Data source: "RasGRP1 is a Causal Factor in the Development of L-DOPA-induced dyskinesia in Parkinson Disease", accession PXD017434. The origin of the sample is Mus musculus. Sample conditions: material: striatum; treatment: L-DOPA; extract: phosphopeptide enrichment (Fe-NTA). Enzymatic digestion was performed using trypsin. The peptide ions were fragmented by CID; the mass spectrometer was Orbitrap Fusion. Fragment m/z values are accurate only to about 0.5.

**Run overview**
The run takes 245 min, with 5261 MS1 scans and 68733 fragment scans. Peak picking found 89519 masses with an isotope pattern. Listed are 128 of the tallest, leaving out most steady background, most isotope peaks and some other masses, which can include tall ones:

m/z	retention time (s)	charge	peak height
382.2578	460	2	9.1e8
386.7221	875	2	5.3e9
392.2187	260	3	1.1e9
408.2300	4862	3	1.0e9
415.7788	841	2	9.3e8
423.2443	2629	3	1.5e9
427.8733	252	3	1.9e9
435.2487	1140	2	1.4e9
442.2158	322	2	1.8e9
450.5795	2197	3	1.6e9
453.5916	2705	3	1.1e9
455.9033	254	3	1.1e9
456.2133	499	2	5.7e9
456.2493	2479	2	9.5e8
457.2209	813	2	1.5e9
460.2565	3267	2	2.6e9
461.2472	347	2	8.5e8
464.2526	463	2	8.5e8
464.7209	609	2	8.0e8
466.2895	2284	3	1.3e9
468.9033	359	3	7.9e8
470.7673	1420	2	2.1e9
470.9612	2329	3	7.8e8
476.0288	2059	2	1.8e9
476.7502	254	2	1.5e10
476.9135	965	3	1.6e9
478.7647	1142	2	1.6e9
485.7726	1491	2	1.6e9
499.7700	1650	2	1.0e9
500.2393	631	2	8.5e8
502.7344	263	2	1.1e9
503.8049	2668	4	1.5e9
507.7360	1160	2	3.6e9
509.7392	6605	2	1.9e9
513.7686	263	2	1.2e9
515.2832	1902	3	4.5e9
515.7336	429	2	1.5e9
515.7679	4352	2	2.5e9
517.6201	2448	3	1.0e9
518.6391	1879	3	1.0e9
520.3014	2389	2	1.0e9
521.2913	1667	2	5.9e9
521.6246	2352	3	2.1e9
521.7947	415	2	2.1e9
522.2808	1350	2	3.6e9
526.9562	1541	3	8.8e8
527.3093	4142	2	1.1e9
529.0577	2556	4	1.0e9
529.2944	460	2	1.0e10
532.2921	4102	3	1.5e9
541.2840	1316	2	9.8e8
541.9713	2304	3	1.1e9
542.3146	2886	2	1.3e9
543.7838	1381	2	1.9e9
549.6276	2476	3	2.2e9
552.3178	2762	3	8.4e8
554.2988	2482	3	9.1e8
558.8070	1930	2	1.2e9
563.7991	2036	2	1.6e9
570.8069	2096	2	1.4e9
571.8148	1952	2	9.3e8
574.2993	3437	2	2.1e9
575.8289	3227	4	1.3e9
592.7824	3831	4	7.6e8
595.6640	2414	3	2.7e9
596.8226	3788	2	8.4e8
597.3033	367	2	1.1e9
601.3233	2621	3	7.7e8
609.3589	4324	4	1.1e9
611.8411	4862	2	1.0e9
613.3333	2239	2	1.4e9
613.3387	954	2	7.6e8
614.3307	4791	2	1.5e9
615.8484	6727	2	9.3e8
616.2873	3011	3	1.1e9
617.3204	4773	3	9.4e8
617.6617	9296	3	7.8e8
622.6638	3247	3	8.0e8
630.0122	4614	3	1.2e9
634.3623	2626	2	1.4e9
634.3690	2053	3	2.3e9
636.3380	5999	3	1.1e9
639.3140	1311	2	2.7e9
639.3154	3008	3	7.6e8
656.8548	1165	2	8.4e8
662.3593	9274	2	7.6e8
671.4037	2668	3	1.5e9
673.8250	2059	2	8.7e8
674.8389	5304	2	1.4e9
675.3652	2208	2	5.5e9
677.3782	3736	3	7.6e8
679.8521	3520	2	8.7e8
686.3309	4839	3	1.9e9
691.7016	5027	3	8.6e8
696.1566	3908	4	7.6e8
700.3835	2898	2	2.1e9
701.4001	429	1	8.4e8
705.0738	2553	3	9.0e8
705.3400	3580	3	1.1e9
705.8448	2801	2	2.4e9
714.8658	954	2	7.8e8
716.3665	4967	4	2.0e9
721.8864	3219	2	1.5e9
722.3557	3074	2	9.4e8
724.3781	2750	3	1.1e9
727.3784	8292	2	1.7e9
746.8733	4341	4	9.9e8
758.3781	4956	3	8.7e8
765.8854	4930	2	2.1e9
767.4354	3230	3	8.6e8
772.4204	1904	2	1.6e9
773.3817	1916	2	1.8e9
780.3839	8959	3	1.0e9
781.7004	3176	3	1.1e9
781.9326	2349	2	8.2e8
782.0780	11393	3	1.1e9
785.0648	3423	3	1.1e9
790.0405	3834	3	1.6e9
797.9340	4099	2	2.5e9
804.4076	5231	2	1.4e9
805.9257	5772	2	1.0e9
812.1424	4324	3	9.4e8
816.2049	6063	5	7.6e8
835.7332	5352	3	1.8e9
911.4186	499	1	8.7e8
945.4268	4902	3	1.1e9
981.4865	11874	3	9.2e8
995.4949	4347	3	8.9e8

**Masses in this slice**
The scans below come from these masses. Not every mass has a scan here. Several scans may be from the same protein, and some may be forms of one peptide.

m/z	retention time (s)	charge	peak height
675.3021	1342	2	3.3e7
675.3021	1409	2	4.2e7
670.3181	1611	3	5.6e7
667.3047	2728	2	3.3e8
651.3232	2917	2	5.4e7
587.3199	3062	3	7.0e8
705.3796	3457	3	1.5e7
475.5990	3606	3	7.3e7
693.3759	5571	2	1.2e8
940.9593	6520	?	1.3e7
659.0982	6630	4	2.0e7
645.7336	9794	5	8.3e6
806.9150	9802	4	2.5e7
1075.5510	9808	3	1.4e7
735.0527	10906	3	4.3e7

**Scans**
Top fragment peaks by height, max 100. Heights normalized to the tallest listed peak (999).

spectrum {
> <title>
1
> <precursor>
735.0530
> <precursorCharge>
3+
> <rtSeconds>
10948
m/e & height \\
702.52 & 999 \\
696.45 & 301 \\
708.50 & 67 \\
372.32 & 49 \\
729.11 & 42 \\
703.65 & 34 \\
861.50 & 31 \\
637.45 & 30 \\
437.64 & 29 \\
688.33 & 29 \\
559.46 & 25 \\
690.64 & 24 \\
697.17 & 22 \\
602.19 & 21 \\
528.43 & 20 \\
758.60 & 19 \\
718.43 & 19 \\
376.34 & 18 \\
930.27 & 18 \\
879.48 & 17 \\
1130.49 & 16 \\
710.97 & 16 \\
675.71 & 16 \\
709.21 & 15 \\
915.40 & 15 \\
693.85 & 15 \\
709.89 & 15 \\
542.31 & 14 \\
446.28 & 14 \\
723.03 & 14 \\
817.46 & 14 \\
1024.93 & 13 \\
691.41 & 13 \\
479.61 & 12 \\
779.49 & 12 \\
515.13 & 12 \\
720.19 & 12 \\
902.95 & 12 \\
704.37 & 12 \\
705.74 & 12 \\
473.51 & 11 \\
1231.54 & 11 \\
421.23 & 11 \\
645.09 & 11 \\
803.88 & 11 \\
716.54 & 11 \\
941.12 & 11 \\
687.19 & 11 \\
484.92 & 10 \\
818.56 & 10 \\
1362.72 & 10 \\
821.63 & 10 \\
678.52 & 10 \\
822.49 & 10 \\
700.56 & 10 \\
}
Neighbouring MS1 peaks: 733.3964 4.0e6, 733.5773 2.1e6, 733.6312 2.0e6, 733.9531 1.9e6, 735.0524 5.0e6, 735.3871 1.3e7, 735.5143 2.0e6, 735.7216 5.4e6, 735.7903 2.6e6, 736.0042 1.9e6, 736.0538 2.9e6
Peaks accounted for: y5 at 559.46 | y6 +E at 688.33 | b7(2+) at 637.45 | b3-H3PO4(2+) at 372.32 | b4-H3PO4(2+) at 437.64 | precursor-H3PO4(3+) at 702.52 | precursor-H2O(3+) at 729.11
Possible peptides: {"(tmt)-S(ph)K(tmt)SMTAELEELASIR": 0.50, "(tmt)-SK(tmt)S(ph)MTAELEELASIR": 0.50}

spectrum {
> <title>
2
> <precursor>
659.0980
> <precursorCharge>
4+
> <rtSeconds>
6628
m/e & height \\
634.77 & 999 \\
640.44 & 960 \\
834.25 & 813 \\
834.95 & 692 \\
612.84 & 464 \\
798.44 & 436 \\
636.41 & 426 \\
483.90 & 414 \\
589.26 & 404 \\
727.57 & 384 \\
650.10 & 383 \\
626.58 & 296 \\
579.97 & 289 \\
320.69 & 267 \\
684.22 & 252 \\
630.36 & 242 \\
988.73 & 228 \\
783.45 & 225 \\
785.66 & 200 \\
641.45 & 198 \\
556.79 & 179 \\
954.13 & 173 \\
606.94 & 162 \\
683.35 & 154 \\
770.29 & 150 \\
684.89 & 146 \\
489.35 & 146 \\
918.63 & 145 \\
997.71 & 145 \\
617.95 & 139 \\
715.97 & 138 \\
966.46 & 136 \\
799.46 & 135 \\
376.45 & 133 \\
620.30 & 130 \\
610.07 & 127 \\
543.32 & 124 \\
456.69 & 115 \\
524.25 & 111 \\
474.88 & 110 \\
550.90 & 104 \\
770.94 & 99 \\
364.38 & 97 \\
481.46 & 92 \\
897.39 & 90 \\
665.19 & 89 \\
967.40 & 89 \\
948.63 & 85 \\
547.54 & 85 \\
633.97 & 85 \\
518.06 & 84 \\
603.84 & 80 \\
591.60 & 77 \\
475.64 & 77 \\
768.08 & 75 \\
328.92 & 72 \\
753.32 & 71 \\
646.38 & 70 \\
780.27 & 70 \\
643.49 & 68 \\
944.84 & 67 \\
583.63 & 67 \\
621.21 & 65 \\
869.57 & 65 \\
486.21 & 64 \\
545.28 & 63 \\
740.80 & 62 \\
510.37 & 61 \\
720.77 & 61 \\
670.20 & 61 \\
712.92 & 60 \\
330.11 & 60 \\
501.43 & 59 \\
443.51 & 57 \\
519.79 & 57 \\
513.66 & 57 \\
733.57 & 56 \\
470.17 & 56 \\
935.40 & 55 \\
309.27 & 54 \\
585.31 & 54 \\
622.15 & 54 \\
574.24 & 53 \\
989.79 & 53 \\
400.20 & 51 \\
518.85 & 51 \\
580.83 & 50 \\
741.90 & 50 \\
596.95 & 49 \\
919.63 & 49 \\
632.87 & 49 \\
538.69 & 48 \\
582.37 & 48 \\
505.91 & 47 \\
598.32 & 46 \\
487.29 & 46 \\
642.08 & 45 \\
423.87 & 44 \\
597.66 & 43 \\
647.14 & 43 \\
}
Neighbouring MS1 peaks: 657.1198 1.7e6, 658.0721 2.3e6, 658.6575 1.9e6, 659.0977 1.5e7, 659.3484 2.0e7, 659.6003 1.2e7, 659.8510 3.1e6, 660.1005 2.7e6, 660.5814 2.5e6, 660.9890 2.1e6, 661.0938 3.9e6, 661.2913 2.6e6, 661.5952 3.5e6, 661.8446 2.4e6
Peaks accounted for: y5 at 543.32 | y6 +P at 640.44 | y7 +S at 727.57 | y7(2+) at 364.38 | y8 +A at 798.44 | y10 +PA at 966.46 | y10(2+) at 483.90 | y13(2+) +GDQ at 633.97 | y15(3+) +LK(tmt) at 579.97 | y16(3+) +N at 617.95 | b4 at 670.20 | b5 +I at 783.45 | b6 +N at 897.39 | b13(2+) at 918.63 | b14(2+) +A at 954.13 | b15(2+) +S at 997.71 | b11-H3PO4(2+) at 785.66 | b15-H2O(2+) at 988.73 | b12-H3PO4(2+) or b11(2+) at 834.25 | b15-H3PO4(2+) or y10-H2O at 948.63 | precursor-H3PO4(4+) at 634.77 | y6 iso1 at 641.45 | y10 iso1 at 967.40
Possible peptides: {"(tmt)-SAS(ph)DINLK(tmt)GDQPAASPGPTLR": 0.80, "(tmt)-S(ph)ASDINLK(tmt)GDQPAASPGPTLR": 0.20}

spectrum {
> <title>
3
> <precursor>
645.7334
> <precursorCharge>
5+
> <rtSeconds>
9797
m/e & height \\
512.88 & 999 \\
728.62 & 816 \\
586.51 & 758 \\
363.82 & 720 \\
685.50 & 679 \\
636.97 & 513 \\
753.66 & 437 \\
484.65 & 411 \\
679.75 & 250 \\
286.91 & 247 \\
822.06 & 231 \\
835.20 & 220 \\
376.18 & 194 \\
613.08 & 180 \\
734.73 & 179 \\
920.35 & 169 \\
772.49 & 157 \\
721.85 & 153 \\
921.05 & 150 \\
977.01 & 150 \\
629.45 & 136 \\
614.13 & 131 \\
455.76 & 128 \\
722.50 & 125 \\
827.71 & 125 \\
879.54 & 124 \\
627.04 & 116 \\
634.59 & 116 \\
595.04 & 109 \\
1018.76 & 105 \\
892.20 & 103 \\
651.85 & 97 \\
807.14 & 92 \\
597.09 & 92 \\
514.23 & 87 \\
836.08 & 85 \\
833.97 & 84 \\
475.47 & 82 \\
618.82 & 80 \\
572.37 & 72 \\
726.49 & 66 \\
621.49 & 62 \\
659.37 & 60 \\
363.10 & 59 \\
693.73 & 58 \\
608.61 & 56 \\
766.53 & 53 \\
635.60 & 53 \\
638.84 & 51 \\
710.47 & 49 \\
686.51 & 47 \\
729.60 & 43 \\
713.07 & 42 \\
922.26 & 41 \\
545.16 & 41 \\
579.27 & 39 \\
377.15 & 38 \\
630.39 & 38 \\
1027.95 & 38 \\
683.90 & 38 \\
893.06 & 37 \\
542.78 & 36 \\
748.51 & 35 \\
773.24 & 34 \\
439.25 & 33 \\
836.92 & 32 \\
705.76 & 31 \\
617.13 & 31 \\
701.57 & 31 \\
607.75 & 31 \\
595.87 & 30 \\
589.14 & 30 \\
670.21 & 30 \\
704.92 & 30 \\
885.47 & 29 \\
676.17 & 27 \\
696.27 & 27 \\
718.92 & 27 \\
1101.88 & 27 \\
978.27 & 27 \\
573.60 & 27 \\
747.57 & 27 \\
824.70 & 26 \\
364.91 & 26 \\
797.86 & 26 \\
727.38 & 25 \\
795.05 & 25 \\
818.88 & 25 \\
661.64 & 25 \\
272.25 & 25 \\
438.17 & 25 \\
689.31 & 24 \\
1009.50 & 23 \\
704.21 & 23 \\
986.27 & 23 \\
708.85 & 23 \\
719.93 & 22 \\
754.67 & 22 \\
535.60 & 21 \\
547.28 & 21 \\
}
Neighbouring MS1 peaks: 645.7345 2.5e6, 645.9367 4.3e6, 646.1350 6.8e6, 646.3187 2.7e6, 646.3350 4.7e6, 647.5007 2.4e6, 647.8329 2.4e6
Peaks accounted for: y1 +K(tmt) at 376.18 | y3 +PV at 572.37 | y4 +G at 629.45 | y5(2+) +P at 363.82 | y7(2+) +PS at 455.76 | y8(2+) +G at 484.65 | y9(2+) +G at 512.88 | y10(2+) +F at 586.51 | y13(2+) +GLT at 721.85 | b1 +(tmt)-G at 286.91 | b8 at 1009.50 | b9(2+) +Y(ph) at 627.04 | b14(2+) at 835.20 | b16(2+) +LG at 920.35 | b17(2+) +L at 977.01 | y11(2+) or b4 at 636.97 | y15(2+) or b13(2+) at 807.14 | b15(2+) or y7-H2O at 892.20 | y1 iso1 at 377.15 | y4 iso1 at 630.39
Possible peptides: {"(tmt)-GPRPGSLDY(ph)SSGEGLGLTFGGPSPGPVK(tmt)": 0.65, "(tmt)-GPRPGS(ph)LDYSSGEGLGLTFGGPSPGPVK(tmt)": 0.15, "(tmt)-GPRPGSLDYS(ph)SGEGLGLTFGGPSPGPVK(tmt)": 0.10, "(tmt)-GPRPGSLDYSS(ph)GEGLGLTFGGPSPGPVK(tmt)": 0.05}

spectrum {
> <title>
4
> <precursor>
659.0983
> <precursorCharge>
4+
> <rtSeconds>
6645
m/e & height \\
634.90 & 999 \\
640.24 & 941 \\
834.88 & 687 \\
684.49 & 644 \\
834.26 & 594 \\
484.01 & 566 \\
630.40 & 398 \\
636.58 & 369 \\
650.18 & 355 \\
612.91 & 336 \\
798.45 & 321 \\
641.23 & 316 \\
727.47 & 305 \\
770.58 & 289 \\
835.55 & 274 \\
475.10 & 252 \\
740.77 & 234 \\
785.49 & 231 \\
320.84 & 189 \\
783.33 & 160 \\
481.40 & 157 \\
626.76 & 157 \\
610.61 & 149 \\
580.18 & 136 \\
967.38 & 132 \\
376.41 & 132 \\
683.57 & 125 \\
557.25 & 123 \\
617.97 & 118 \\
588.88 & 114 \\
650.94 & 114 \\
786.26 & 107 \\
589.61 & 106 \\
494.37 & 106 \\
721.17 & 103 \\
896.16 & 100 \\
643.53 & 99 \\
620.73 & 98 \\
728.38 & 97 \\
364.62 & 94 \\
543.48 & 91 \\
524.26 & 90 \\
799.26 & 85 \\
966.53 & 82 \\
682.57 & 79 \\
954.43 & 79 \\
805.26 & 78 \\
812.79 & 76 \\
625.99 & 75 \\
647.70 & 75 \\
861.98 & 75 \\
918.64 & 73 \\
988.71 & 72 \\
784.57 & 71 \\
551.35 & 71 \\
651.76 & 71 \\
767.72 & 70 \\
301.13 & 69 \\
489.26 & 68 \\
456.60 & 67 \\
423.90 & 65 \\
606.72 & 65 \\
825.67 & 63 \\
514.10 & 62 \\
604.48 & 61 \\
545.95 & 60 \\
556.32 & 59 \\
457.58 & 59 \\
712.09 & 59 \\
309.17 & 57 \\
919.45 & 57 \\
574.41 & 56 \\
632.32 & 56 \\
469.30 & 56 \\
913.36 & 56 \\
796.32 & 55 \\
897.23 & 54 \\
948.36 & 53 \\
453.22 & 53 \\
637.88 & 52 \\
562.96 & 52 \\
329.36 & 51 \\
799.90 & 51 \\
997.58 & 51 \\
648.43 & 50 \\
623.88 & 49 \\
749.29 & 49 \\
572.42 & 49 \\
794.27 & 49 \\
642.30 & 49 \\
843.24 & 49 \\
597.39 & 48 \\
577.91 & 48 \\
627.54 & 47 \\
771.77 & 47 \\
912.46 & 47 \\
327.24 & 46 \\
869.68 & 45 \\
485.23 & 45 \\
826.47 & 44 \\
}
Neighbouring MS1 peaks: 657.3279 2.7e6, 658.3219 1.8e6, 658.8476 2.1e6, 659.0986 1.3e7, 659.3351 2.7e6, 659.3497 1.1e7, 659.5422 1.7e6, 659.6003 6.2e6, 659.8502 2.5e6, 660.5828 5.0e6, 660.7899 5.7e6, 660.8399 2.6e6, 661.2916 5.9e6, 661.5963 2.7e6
Peaks accounted for: y5 at 543.48 | y6 +P at 640.24 | y6(2+) at 320.84 | y7 +S at 727.47 | y8 +A at 798.45 | y10 +PA at 966.53 | y10(2+) at 484.01 | y16(3+) at 617.97 | b5 at 783.33 | b8(2+) +NLK(tmt) at 684.49 | b10(2+) +GD at 770.58 | b11(2+) +Q at 834.88 | b7-H3PO4 at 912.46 | b11-H3PO4(2+) at 785.49 | precursor-H3PO4(4+) at 634.90 | y6 iso1 at 641.23 | y7 iso1 at 728.38 | y8 iso1 at 799.26
Possible peptides: {"(tmt)-SAS(ph)DINLK(tmt)GDQPAASPGPTLR": 0.80, "(tmt)-S(ph)ASDINLK(tmt)GDQPAASPGPTLR": 0.15}

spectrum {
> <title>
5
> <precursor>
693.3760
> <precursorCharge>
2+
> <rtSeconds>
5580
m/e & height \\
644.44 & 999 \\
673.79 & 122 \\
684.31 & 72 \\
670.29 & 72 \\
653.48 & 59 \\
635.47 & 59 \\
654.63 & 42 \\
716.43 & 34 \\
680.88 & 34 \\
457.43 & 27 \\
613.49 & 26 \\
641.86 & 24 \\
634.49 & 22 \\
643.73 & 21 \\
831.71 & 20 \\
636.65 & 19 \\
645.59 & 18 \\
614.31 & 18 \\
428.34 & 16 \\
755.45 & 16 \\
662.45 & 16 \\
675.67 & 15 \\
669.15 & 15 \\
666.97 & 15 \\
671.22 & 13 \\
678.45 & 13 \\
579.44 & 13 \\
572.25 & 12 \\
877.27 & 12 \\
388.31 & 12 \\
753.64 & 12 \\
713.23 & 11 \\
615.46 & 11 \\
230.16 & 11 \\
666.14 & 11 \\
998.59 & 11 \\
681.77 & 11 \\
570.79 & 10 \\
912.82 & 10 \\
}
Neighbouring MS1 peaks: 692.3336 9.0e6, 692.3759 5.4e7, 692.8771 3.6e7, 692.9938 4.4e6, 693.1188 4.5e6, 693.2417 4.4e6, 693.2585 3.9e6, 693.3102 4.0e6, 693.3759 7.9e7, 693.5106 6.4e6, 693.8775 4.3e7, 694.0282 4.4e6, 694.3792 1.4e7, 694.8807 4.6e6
Peaks accounted for: y4 at 716.43 | y5 +D at 831.71 | b4 at 670.29 | b3-H3PO4 at 457.43 | b4-H3PO4 at 572.25 | precursor-H3PO4(2+) at 644.44 | precursor-H2O(2+) at 684.31 | b4 iso1 at 671.22
Possible peptides: {"(tmt)-SAS(ph)DINLK(tmt)": 0.65, "(tmt)-ASS(ph)DIQVK(tmt)": 0.30}

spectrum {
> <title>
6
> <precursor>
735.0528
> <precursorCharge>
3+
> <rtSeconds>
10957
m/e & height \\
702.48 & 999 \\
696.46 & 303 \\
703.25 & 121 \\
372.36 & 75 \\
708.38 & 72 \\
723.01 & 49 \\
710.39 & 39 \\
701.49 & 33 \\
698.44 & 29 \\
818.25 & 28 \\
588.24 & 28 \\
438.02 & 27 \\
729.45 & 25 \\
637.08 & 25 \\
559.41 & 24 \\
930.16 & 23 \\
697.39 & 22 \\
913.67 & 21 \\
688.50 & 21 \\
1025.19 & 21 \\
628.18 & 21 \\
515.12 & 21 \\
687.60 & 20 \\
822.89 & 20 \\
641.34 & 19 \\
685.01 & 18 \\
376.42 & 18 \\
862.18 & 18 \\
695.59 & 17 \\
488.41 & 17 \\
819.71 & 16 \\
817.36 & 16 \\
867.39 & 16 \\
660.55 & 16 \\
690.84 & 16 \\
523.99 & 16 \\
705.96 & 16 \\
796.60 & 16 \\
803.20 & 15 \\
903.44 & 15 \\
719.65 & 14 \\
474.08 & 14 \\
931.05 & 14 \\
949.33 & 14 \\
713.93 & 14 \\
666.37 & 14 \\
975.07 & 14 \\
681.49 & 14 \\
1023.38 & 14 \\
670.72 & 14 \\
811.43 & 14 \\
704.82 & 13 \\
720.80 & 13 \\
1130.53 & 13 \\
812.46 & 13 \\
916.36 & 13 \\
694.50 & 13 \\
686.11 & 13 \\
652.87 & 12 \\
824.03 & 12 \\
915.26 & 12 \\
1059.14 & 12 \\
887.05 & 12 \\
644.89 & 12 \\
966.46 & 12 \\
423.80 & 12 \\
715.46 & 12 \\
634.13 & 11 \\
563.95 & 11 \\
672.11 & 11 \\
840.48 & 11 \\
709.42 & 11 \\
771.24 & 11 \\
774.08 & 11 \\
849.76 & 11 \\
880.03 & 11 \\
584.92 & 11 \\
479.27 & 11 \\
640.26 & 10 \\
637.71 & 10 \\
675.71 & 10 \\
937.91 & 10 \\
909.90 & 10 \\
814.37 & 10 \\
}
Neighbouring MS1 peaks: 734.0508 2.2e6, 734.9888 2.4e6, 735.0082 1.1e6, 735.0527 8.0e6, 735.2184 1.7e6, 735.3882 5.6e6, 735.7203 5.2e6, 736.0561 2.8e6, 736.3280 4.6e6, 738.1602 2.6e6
Peaks accounted for: y5 at 559.41 | y6 +E at 688.50 | b3-H3PO4(2+) at 372.36 | b4-H3PO4(2+) at 438.02 | b7-H3PO4(2+) at 588.24 | precursor-H3PO4(3+) at 702.48
Possible peptides: {"(tmt)-SK(tmt)S(ph)MTAELEELASIR": 0.60, "(tmt)-S(ph)K(tmt)SMTAELEELASIR": 0.35}

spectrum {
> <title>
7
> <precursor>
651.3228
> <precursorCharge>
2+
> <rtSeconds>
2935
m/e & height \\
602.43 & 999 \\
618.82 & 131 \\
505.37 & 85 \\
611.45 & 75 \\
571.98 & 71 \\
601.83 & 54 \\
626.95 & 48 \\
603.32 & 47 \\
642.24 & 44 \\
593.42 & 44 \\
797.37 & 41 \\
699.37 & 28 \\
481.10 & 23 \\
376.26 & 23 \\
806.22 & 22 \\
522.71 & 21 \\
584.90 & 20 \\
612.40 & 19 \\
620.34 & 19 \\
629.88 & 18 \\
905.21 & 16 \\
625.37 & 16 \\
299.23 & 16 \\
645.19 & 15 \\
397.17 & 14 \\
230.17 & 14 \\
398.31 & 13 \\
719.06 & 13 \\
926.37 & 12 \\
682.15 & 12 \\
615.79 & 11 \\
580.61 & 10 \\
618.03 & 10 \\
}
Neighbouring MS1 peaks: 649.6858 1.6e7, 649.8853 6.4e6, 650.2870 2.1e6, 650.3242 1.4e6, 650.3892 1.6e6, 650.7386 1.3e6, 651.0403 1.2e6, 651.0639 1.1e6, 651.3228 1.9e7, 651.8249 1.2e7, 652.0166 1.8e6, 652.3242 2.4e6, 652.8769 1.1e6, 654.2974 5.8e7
Peaks accounted for: y1 +K(tmt) at 376.26 | y2 +E at 505.37 | y5 +GED at 806.22 | b5 at 797.37 | b2-H3PO4 at 398.31 | b5-H3PO4 at 699.37 | precursor-H3PO4(2+) at 602.43 | precursor-H2O(2+) at 642.24
Possible peptides: {"(tmt)-S(ph)VGEDEK(tmt)": 0.99}

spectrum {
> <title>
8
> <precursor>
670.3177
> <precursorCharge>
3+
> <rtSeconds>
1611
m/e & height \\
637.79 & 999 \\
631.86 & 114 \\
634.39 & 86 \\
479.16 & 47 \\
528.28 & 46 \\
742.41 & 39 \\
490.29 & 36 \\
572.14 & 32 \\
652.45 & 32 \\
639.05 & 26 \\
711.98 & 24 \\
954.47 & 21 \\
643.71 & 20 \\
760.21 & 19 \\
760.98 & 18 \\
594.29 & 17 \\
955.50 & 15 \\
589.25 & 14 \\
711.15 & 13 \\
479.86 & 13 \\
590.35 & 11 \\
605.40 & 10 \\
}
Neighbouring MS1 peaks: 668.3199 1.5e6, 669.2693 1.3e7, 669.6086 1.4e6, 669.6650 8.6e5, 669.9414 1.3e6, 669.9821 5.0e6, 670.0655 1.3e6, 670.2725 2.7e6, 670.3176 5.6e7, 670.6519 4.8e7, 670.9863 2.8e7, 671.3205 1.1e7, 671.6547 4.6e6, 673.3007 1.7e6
Peaks accounted for: -
Possible peptides: unassigned

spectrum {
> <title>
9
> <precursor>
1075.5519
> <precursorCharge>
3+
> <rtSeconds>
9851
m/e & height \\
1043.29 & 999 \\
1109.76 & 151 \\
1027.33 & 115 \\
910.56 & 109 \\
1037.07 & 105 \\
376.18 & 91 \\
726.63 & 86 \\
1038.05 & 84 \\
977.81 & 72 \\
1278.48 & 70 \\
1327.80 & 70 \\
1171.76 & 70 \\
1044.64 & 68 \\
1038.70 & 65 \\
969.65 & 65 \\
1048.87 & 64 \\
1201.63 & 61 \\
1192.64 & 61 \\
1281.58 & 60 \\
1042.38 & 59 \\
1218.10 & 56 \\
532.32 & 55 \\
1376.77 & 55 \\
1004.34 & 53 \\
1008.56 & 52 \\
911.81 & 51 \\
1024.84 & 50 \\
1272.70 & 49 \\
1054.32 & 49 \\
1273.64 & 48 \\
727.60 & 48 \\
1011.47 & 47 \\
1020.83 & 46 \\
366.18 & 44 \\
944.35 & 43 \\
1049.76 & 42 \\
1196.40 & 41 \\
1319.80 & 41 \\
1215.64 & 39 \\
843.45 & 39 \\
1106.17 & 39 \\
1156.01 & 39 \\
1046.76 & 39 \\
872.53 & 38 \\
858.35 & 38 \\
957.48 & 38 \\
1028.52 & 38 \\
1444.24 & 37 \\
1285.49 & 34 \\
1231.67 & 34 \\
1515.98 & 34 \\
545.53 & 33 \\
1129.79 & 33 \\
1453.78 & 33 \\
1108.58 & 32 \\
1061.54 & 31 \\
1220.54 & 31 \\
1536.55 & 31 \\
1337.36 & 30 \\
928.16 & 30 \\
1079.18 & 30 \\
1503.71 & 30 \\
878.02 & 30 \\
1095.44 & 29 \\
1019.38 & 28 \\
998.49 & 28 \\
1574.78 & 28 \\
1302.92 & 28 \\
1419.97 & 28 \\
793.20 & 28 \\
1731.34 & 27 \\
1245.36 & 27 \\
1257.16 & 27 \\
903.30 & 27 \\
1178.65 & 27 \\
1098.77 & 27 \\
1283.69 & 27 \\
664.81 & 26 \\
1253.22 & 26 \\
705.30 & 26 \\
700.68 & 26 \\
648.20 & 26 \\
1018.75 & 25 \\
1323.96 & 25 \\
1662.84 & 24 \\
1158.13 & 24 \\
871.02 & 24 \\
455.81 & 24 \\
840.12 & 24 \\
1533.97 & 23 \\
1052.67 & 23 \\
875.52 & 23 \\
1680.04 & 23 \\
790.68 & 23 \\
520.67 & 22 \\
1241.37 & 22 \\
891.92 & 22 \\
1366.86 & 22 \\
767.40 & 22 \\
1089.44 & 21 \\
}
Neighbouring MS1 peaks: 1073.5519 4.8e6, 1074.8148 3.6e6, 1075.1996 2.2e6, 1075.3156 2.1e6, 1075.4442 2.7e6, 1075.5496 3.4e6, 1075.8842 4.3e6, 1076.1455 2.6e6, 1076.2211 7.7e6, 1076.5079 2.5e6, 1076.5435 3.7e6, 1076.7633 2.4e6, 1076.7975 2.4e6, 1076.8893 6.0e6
Peaks accounted for: y1 +K(tmt) at 376.18 | y5 at 726.63 | y7 +PS at 910.56 | y10 +FGG at 1171.76 | y11 +T at 1272.70 | b8 at 1089.44 | b18(2+) at 1027.33 | b17-H3PO4(2+) at 928.16 | b25-H3PO4(2+) at 1278.48 | precursor-H3PO4(3+) at 1043.29 | y5 iso1 at 727.60 | y11 iso1 at 1273.64
Possible peptides: {"(tmt)-GPRPGS(ph)LDYSSGEGLGLTFGGPSPGPVK(tmt)": 0.80, "(tmt)-GPRPGSLDYSS(ph)GEGLGLTFGGPSPGPVK(tmt)": 0.05, "(tmt)-GPRPGSLDY(ph)SSGEGLGLTFGGPSPGPVK(tmt)": 0.05}

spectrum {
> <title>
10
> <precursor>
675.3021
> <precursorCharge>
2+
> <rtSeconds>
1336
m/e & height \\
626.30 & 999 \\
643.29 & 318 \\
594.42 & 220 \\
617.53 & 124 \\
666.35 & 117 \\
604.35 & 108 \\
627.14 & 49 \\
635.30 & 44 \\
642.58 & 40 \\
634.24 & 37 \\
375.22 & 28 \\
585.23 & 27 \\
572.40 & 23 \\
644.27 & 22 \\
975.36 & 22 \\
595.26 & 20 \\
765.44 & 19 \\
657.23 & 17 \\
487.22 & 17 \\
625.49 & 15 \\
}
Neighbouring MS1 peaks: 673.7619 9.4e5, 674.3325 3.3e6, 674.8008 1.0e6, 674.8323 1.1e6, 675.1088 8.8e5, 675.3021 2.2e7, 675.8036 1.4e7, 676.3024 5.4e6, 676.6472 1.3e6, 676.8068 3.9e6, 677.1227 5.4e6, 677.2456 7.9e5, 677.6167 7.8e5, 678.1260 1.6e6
Peaks accounted for: y3 +TVR at 375.22 | b3 +(tmt)-STS(ph) at 585.23 | b6 +M(ox)QD at 975.36 | b3-H3PO4 at 487.22 | b4-H3PO4 at 634.24 | precursor-H3PO4(2+) at 626.30 | precursor-H2O(2+) at 666.35
Possible peptides: {"(tmt)-STS(ph)M(ox)QDTVR": 0.40, "(tmt)-S(ph)TSM(ox)QDTVR": 0.35, "(tmt)-ST(ph)SM(ox)QDTVR": 0.15}

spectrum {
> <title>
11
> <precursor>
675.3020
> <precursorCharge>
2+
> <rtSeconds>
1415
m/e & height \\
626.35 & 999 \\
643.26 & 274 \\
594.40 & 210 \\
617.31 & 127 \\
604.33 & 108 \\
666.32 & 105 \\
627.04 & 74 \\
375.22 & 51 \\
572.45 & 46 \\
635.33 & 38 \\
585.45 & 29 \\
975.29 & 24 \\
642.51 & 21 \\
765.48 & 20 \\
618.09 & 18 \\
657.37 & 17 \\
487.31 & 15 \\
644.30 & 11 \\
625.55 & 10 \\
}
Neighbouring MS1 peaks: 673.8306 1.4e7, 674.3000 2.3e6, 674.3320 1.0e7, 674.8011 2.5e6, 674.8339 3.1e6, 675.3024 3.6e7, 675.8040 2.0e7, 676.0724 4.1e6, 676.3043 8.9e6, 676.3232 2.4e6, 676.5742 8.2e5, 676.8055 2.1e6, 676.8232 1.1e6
Peaks accounted for: y3 +TVR at 375.22 | b3 +(tmt)-S(ph)TS at 585.45 | b6 +M(ox)QD at 975.29 | b3-H3PO4 at 487.31 | precursor-H3PO4(2+) at 626.35 | precursor-H2O(2+) at 666.32
Possible peptides: {"(tmt)-S(ph)TSM(ox)QDTVR": 0.40, "(tmt)-STS(ph)M(ox)QDTVR": 0.35, "(tmt)-ST(ph)SM(ox)QDTVR": 0.15}

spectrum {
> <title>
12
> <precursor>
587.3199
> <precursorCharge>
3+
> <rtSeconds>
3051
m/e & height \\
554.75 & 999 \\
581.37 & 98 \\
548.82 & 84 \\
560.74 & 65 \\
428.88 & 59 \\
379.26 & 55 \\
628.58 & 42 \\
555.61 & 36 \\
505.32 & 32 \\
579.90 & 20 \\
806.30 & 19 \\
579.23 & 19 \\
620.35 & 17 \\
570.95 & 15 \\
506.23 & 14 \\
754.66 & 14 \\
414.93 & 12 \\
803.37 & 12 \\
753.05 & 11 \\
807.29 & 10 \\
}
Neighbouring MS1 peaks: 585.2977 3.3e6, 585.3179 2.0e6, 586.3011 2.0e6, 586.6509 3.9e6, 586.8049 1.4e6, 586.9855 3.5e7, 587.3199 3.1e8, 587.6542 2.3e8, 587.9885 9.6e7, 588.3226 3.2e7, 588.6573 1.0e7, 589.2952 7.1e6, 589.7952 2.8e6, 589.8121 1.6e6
Peaks accounted for: y2 +EK(tmt) at 505.32 | b7(2+) at 628.58 | b3-H3PO4(2+) at 379.26 | b4-H3PO4(2+) at 428.88 | precursor-H3PO4(3+) at 554.75 | precursor-H2O(3+) at 581.37 | y2 iso1 at 506.23
Possible peptides: {"(tmt)-TK(tmt)S(ph)VGEDEK(tmt)": 0.70, "(tmt)-T(ph)K(tmt)SVGEDEK(tmt)": 0.30}

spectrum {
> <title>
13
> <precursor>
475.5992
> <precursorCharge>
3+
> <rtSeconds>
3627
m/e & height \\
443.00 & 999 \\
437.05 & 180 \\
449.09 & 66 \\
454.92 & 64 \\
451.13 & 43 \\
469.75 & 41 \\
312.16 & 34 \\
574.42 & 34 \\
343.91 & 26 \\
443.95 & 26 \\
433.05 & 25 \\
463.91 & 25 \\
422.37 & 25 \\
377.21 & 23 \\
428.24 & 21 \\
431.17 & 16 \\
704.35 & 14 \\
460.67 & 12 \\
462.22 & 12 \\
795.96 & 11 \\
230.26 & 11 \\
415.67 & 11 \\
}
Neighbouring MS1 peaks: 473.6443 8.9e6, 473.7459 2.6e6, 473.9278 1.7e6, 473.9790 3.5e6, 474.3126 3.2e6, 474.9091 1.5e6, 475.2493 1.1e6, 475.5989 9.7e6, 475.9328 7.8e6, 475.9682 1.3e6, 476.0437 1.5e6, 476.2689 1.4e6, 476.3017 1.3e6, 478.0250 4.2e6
Peaks accounted for: y6-H2O(2+) at 343.91 | b4-H3PO4(2+) at 312.16 | precursor-H3PO4(3+) at 443.00
Possible peptides: {"(tmt)-RAPS(ph)TTLTLR": 0.55}

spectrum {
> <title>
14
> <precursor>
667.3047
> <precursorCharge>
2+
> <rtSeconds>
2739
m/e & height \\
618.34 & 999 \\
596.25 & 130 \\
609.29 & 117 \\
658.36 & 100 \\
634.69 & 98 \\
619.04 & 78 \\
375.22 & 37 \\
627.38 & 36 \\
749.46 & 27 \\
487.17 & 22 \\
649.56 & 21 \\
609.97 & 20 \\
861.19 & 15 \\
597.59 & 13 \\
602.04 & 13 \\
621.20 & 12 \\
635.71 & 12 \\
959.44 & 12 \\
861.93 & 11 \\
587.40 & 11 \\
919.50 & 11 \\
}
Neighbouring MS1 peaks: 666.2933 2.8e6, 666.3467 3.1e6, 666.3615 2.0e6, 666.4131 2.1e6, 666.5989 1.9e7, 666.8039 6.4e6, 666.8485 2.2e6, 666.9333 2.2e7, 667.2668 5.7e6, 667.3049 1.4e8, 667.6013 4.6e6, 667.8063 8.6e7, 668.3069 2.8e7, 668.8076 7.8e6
Peaks accounted for: y6 at 749.46 | b6 at 959.44 | y8-H3PO4 at 919.50 | b3-H3PO4 at 487.17 | precursor-H2O(2+) at 658.36
Possible peptides: {"(tmt)-STS(ph)MQDTVR": 0.50, "(tmt)-ST(ph)SMQDTVR": 0.25, "(tmt)-S(ph)TSMQDTVR": 0.20}

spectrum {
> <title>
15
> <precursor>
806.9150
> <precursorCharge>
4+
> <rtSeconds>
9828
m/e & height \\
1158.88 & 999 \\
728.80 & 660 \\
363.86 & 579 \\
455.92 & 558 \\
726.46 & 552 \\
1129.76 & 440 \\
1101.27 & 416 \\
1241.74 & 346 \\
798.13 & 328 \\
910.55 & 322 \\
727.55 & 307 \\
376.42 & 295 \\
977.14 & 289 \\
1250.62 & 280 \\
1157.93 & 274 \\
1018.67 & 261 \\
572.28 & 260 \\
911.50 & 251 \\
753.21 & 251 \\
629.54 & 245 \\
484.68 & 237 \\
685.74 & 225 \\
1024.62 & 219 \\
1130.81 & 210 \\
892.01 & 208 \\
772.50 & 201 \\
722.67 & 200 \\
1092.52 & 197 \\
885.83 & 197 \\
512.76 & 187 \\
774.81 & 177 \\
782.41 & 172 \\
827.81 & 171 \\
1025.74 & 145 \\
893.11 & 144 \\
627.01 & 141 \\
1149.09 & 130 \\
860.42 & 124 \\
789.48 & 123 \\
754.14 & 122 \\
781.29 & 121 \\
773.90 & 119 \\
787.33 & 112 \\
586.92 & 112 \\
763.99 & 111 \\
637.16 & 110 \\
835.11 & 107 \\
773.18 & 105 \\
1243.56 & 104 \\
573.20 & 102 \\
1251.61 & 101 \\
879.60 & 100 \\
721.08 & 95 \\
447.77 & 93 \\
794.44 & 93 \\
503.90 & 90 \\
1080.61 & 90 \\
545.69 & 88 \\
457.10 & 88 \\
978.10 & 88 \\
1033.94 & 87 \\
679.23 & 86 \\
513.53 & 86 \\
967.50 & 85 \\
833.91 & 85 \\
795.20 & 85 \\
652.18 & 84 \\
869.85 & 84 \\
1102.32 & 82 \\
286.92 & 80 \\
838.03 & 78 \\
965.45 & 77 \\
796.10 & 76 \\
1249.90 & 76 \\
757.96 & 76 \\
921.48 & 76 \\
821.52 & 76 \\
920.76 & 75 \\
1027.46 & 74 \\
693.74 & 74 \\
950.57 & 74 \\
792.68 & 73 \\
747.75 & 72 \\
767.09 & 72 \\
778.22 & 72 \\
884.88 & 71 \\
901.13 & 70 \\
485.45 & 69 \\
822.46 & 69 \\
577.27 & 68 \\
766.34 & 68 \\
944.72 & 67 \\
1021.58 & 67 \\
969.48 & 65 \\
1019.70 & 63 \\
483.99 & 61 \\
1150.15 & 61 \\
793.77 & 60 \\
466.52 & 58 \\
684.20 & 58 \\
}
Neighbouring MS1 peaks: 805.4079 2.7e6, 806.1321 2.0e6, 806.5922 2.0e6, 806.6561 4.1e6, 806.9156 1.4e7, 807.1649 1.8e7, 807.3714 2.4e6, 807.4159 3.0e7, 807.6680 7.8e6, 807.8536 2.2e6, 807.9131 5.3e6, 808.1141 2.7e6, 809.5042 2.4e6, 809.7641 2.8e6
Peaks accounted for: y1 +K(tmt) at 376.42 | y3 +PV at 572.28 | y4 +G at 629.54 | y5 +P at 726.46 | y5(2+) at 363.86 | y7 +PS at 910.55 | y7(2+) at 455.92 | y8 +G at 967.50 | y9 +G at 1024.62 | b6 at 781.29 | b7(2+) +L at 447.77 | b9(2+) +DY(ph) at 627.01 | b15(2+) at 892.01 | b16(2+) +G at 920.76 | b17(2+) +L at 977.14 | b18(2+) +T at 1027.46 | b19(2+) +F at 1101.27 | b20(2+) +G at 1129.76 | y8-NH3 at 950.57 | b18-H2O(2+) at 1018.67 | y15-H2O(2+) or b13-H2O(2+) at 798.13 | y3 iso1 at 573.20 | y5 iso1 at 727.55 | y9 iso1 at 1025.74
Possible peptides: {"(tmt)-GPRPGSLDY(ph)SSGEGLGLTFGGPSPGPVK(tmt)": 0.60, "(tmt)-GPRPGSLDYSS(ph)GEGLGLTFGGPSPGPVK(tmt)": 0.20, "(tmt)-GPRPGSLDYS(ph)SGEGLGLTFGGPSPGPVK(tmt)": 0.10}

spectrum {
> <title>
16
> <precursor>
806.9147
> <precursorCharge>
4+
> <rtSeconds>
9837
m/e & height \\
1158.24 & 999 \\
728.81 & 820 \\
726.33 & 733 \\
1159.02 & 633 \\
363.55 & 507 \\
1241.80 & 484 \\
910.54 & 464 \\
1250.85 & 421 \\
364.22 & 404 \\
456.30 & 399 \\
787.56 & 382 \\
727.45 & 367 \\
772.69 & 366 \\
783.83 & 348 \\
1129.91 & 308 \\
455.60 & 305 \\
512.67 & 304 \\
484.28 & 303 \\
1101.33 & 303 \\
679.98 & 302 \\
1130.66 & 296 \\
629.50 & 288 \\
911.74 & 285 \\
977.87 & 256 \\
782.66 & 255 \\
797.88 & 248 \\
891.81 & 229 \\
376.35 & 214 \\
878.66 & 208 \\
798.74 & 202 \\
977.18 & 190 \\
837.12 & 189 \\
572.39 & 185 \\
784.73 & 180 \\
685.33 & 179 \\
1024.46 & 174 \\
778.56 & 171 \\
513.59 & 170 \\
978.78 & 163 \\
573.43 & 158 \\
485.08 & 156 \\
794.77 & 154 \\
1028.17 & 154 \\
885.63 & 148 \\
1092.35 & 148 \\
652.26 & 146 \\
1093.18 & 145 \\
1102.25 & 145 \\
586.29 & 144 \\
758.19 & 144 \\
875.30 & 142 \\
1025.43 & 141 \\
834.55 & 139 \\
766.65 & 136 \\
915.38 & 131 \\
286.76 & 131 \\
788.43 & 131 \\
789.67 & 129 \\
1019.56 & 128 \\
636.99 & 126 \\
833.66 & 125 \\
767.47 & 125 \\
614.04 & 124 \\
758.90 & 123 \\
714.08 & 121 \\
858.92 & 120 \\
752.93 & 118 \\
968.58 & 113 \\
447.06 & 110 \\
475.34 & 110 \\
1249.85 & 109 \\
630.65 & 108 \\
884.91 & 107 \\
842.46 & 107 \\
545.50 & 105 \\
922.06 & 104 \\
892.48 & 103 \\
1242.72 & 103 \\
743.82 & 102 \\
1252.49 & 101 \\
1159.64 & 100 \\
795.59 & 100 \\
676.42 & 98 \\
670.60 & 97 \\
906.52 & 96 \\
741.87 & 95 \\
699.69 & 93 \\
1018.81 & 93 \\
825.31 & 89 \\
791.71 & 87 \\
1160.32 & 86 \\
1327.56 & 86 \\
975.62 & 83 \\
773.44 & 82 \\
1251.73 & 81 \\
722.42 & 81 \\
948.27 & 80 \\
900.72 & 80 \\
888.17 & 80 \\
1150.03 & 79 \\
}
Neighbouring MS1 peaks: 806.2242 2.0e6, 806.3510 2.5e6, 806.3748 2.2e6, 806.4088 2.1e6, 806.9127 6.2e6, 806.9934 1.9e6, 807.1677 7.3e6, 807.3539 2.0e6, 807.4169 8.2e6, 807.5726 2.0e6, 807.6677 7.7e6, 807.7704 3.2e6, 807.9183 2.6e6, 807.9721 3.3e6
Peaks accounted for: y1 +K(tmt) at 376.35 | y2 +V at 475.34 | y3 +P at 572.39 | y4 +G at 629.50 | y5 +P at 726.33 | y7 +PS at 910.54 | y8(2+) +G at 484.28 | y9 +G at 1024.46 | y14(2+) at 778.56 | b9 at 1252.49 | b10(2+) +S at 670.60 | b11(2+) +S at 714.08 | b17(2+) at 977.18 | b19(2+) +TF at 1101.33 | b20(2+) +G at 1129.91 | b21(2+) +G at 1158.24 | b5-H2O at 676.42 | b21-NH3(2+) at 1150.03 | y4 iso1 at 630.65 | y5 iso1 at 727.45 | y7 iso1 at 911.74 | y9 iso1 at 1025.43
Possible peptides: {"(tmt)-GPRPGSLDY(ph)SSGEGLGLTFGGPSPGPVK(tmt)": 0.50, "(tmt)-GPRPGSLDYSS(ph)GEGLGLTFGGPSPGPVK(tmt)": 0.20, "(tmt)-GPRPGS(ph)LDYSSGEGLGLTFGGPSPGPVK(tmt)": 0.15, "(tmt)-GPRPGSLDYS(ph)SGEGLGLTFGGPSPGPVK(tmt)": 0.10}

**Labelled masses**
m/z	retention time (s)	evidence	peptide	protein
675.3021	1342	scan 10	(tmt)-STS(ph)M(ox)QDTVR (site uncertain)	Shank3
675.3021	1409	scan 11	(tmt)-S(ph)TSM(ox)QDTVR (site uncertain)	Shank3
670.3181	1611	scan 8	unknown	-
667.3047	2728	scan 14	(tmt)-STS(ph)MQDTVR (site uncertain)	Shank3
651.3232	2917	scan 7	(tmt)-S(ph)VGEDEK(tmt)	Shank3
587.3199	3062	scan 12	(tmt)-TK(tmt)S(ph)VGEDEK(tmt) (site uncertain)	Shank3
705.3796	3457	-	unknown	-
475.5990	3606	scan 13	(tmt)-RAPS(ph)TTLTLR (uncertain)	Shank3, if the peptide is right
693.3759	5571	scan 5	(tmt)-SAS(ph)DINLK(tmt) (uncertain)	Shank3, if the peptide is right
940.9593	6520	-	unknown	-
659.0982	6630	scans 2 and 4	(tmt)-SAS(ph)DINLK(tmt)GDQPAASPGPTLR (site uncertain)	Shank3
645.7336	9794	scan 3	(tmt)-GPRPGSLDY(ph)SSGEGLGLTFGGPSPGPVK(tmt) (site uncertain)	Shank3
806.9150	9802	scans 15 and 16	(tmt)-GPRPGSLDY(ph)SSGEGLGLTFGGPSPGPVK(tmt) (site uncertain)	Shank3
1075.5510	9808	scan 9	(tmt)-GPRPGS(ph)LDYSSGEGLGLTFGGPSPGPVK(tmt) (site uncertain)	Shank3
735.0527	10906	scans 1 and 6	(tmt)-SK(tmt)S(ph)MTAELEELASIR (site uncertain)	Shank3

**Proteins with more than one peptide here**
- Scans 1, 2, 3, 4, 6, 7, 9, 10, 11, 12, 14, 15 and 16: 6 peptides of SH3 and multiple ankyrin repeat domains protein 3 (Shank3, Q4ACU6). These scans cover residues 373-393, 692-706, 779-787, 799-807 and 990-1017 of its 1730 residues. Scans 5 and 13 may belong here too.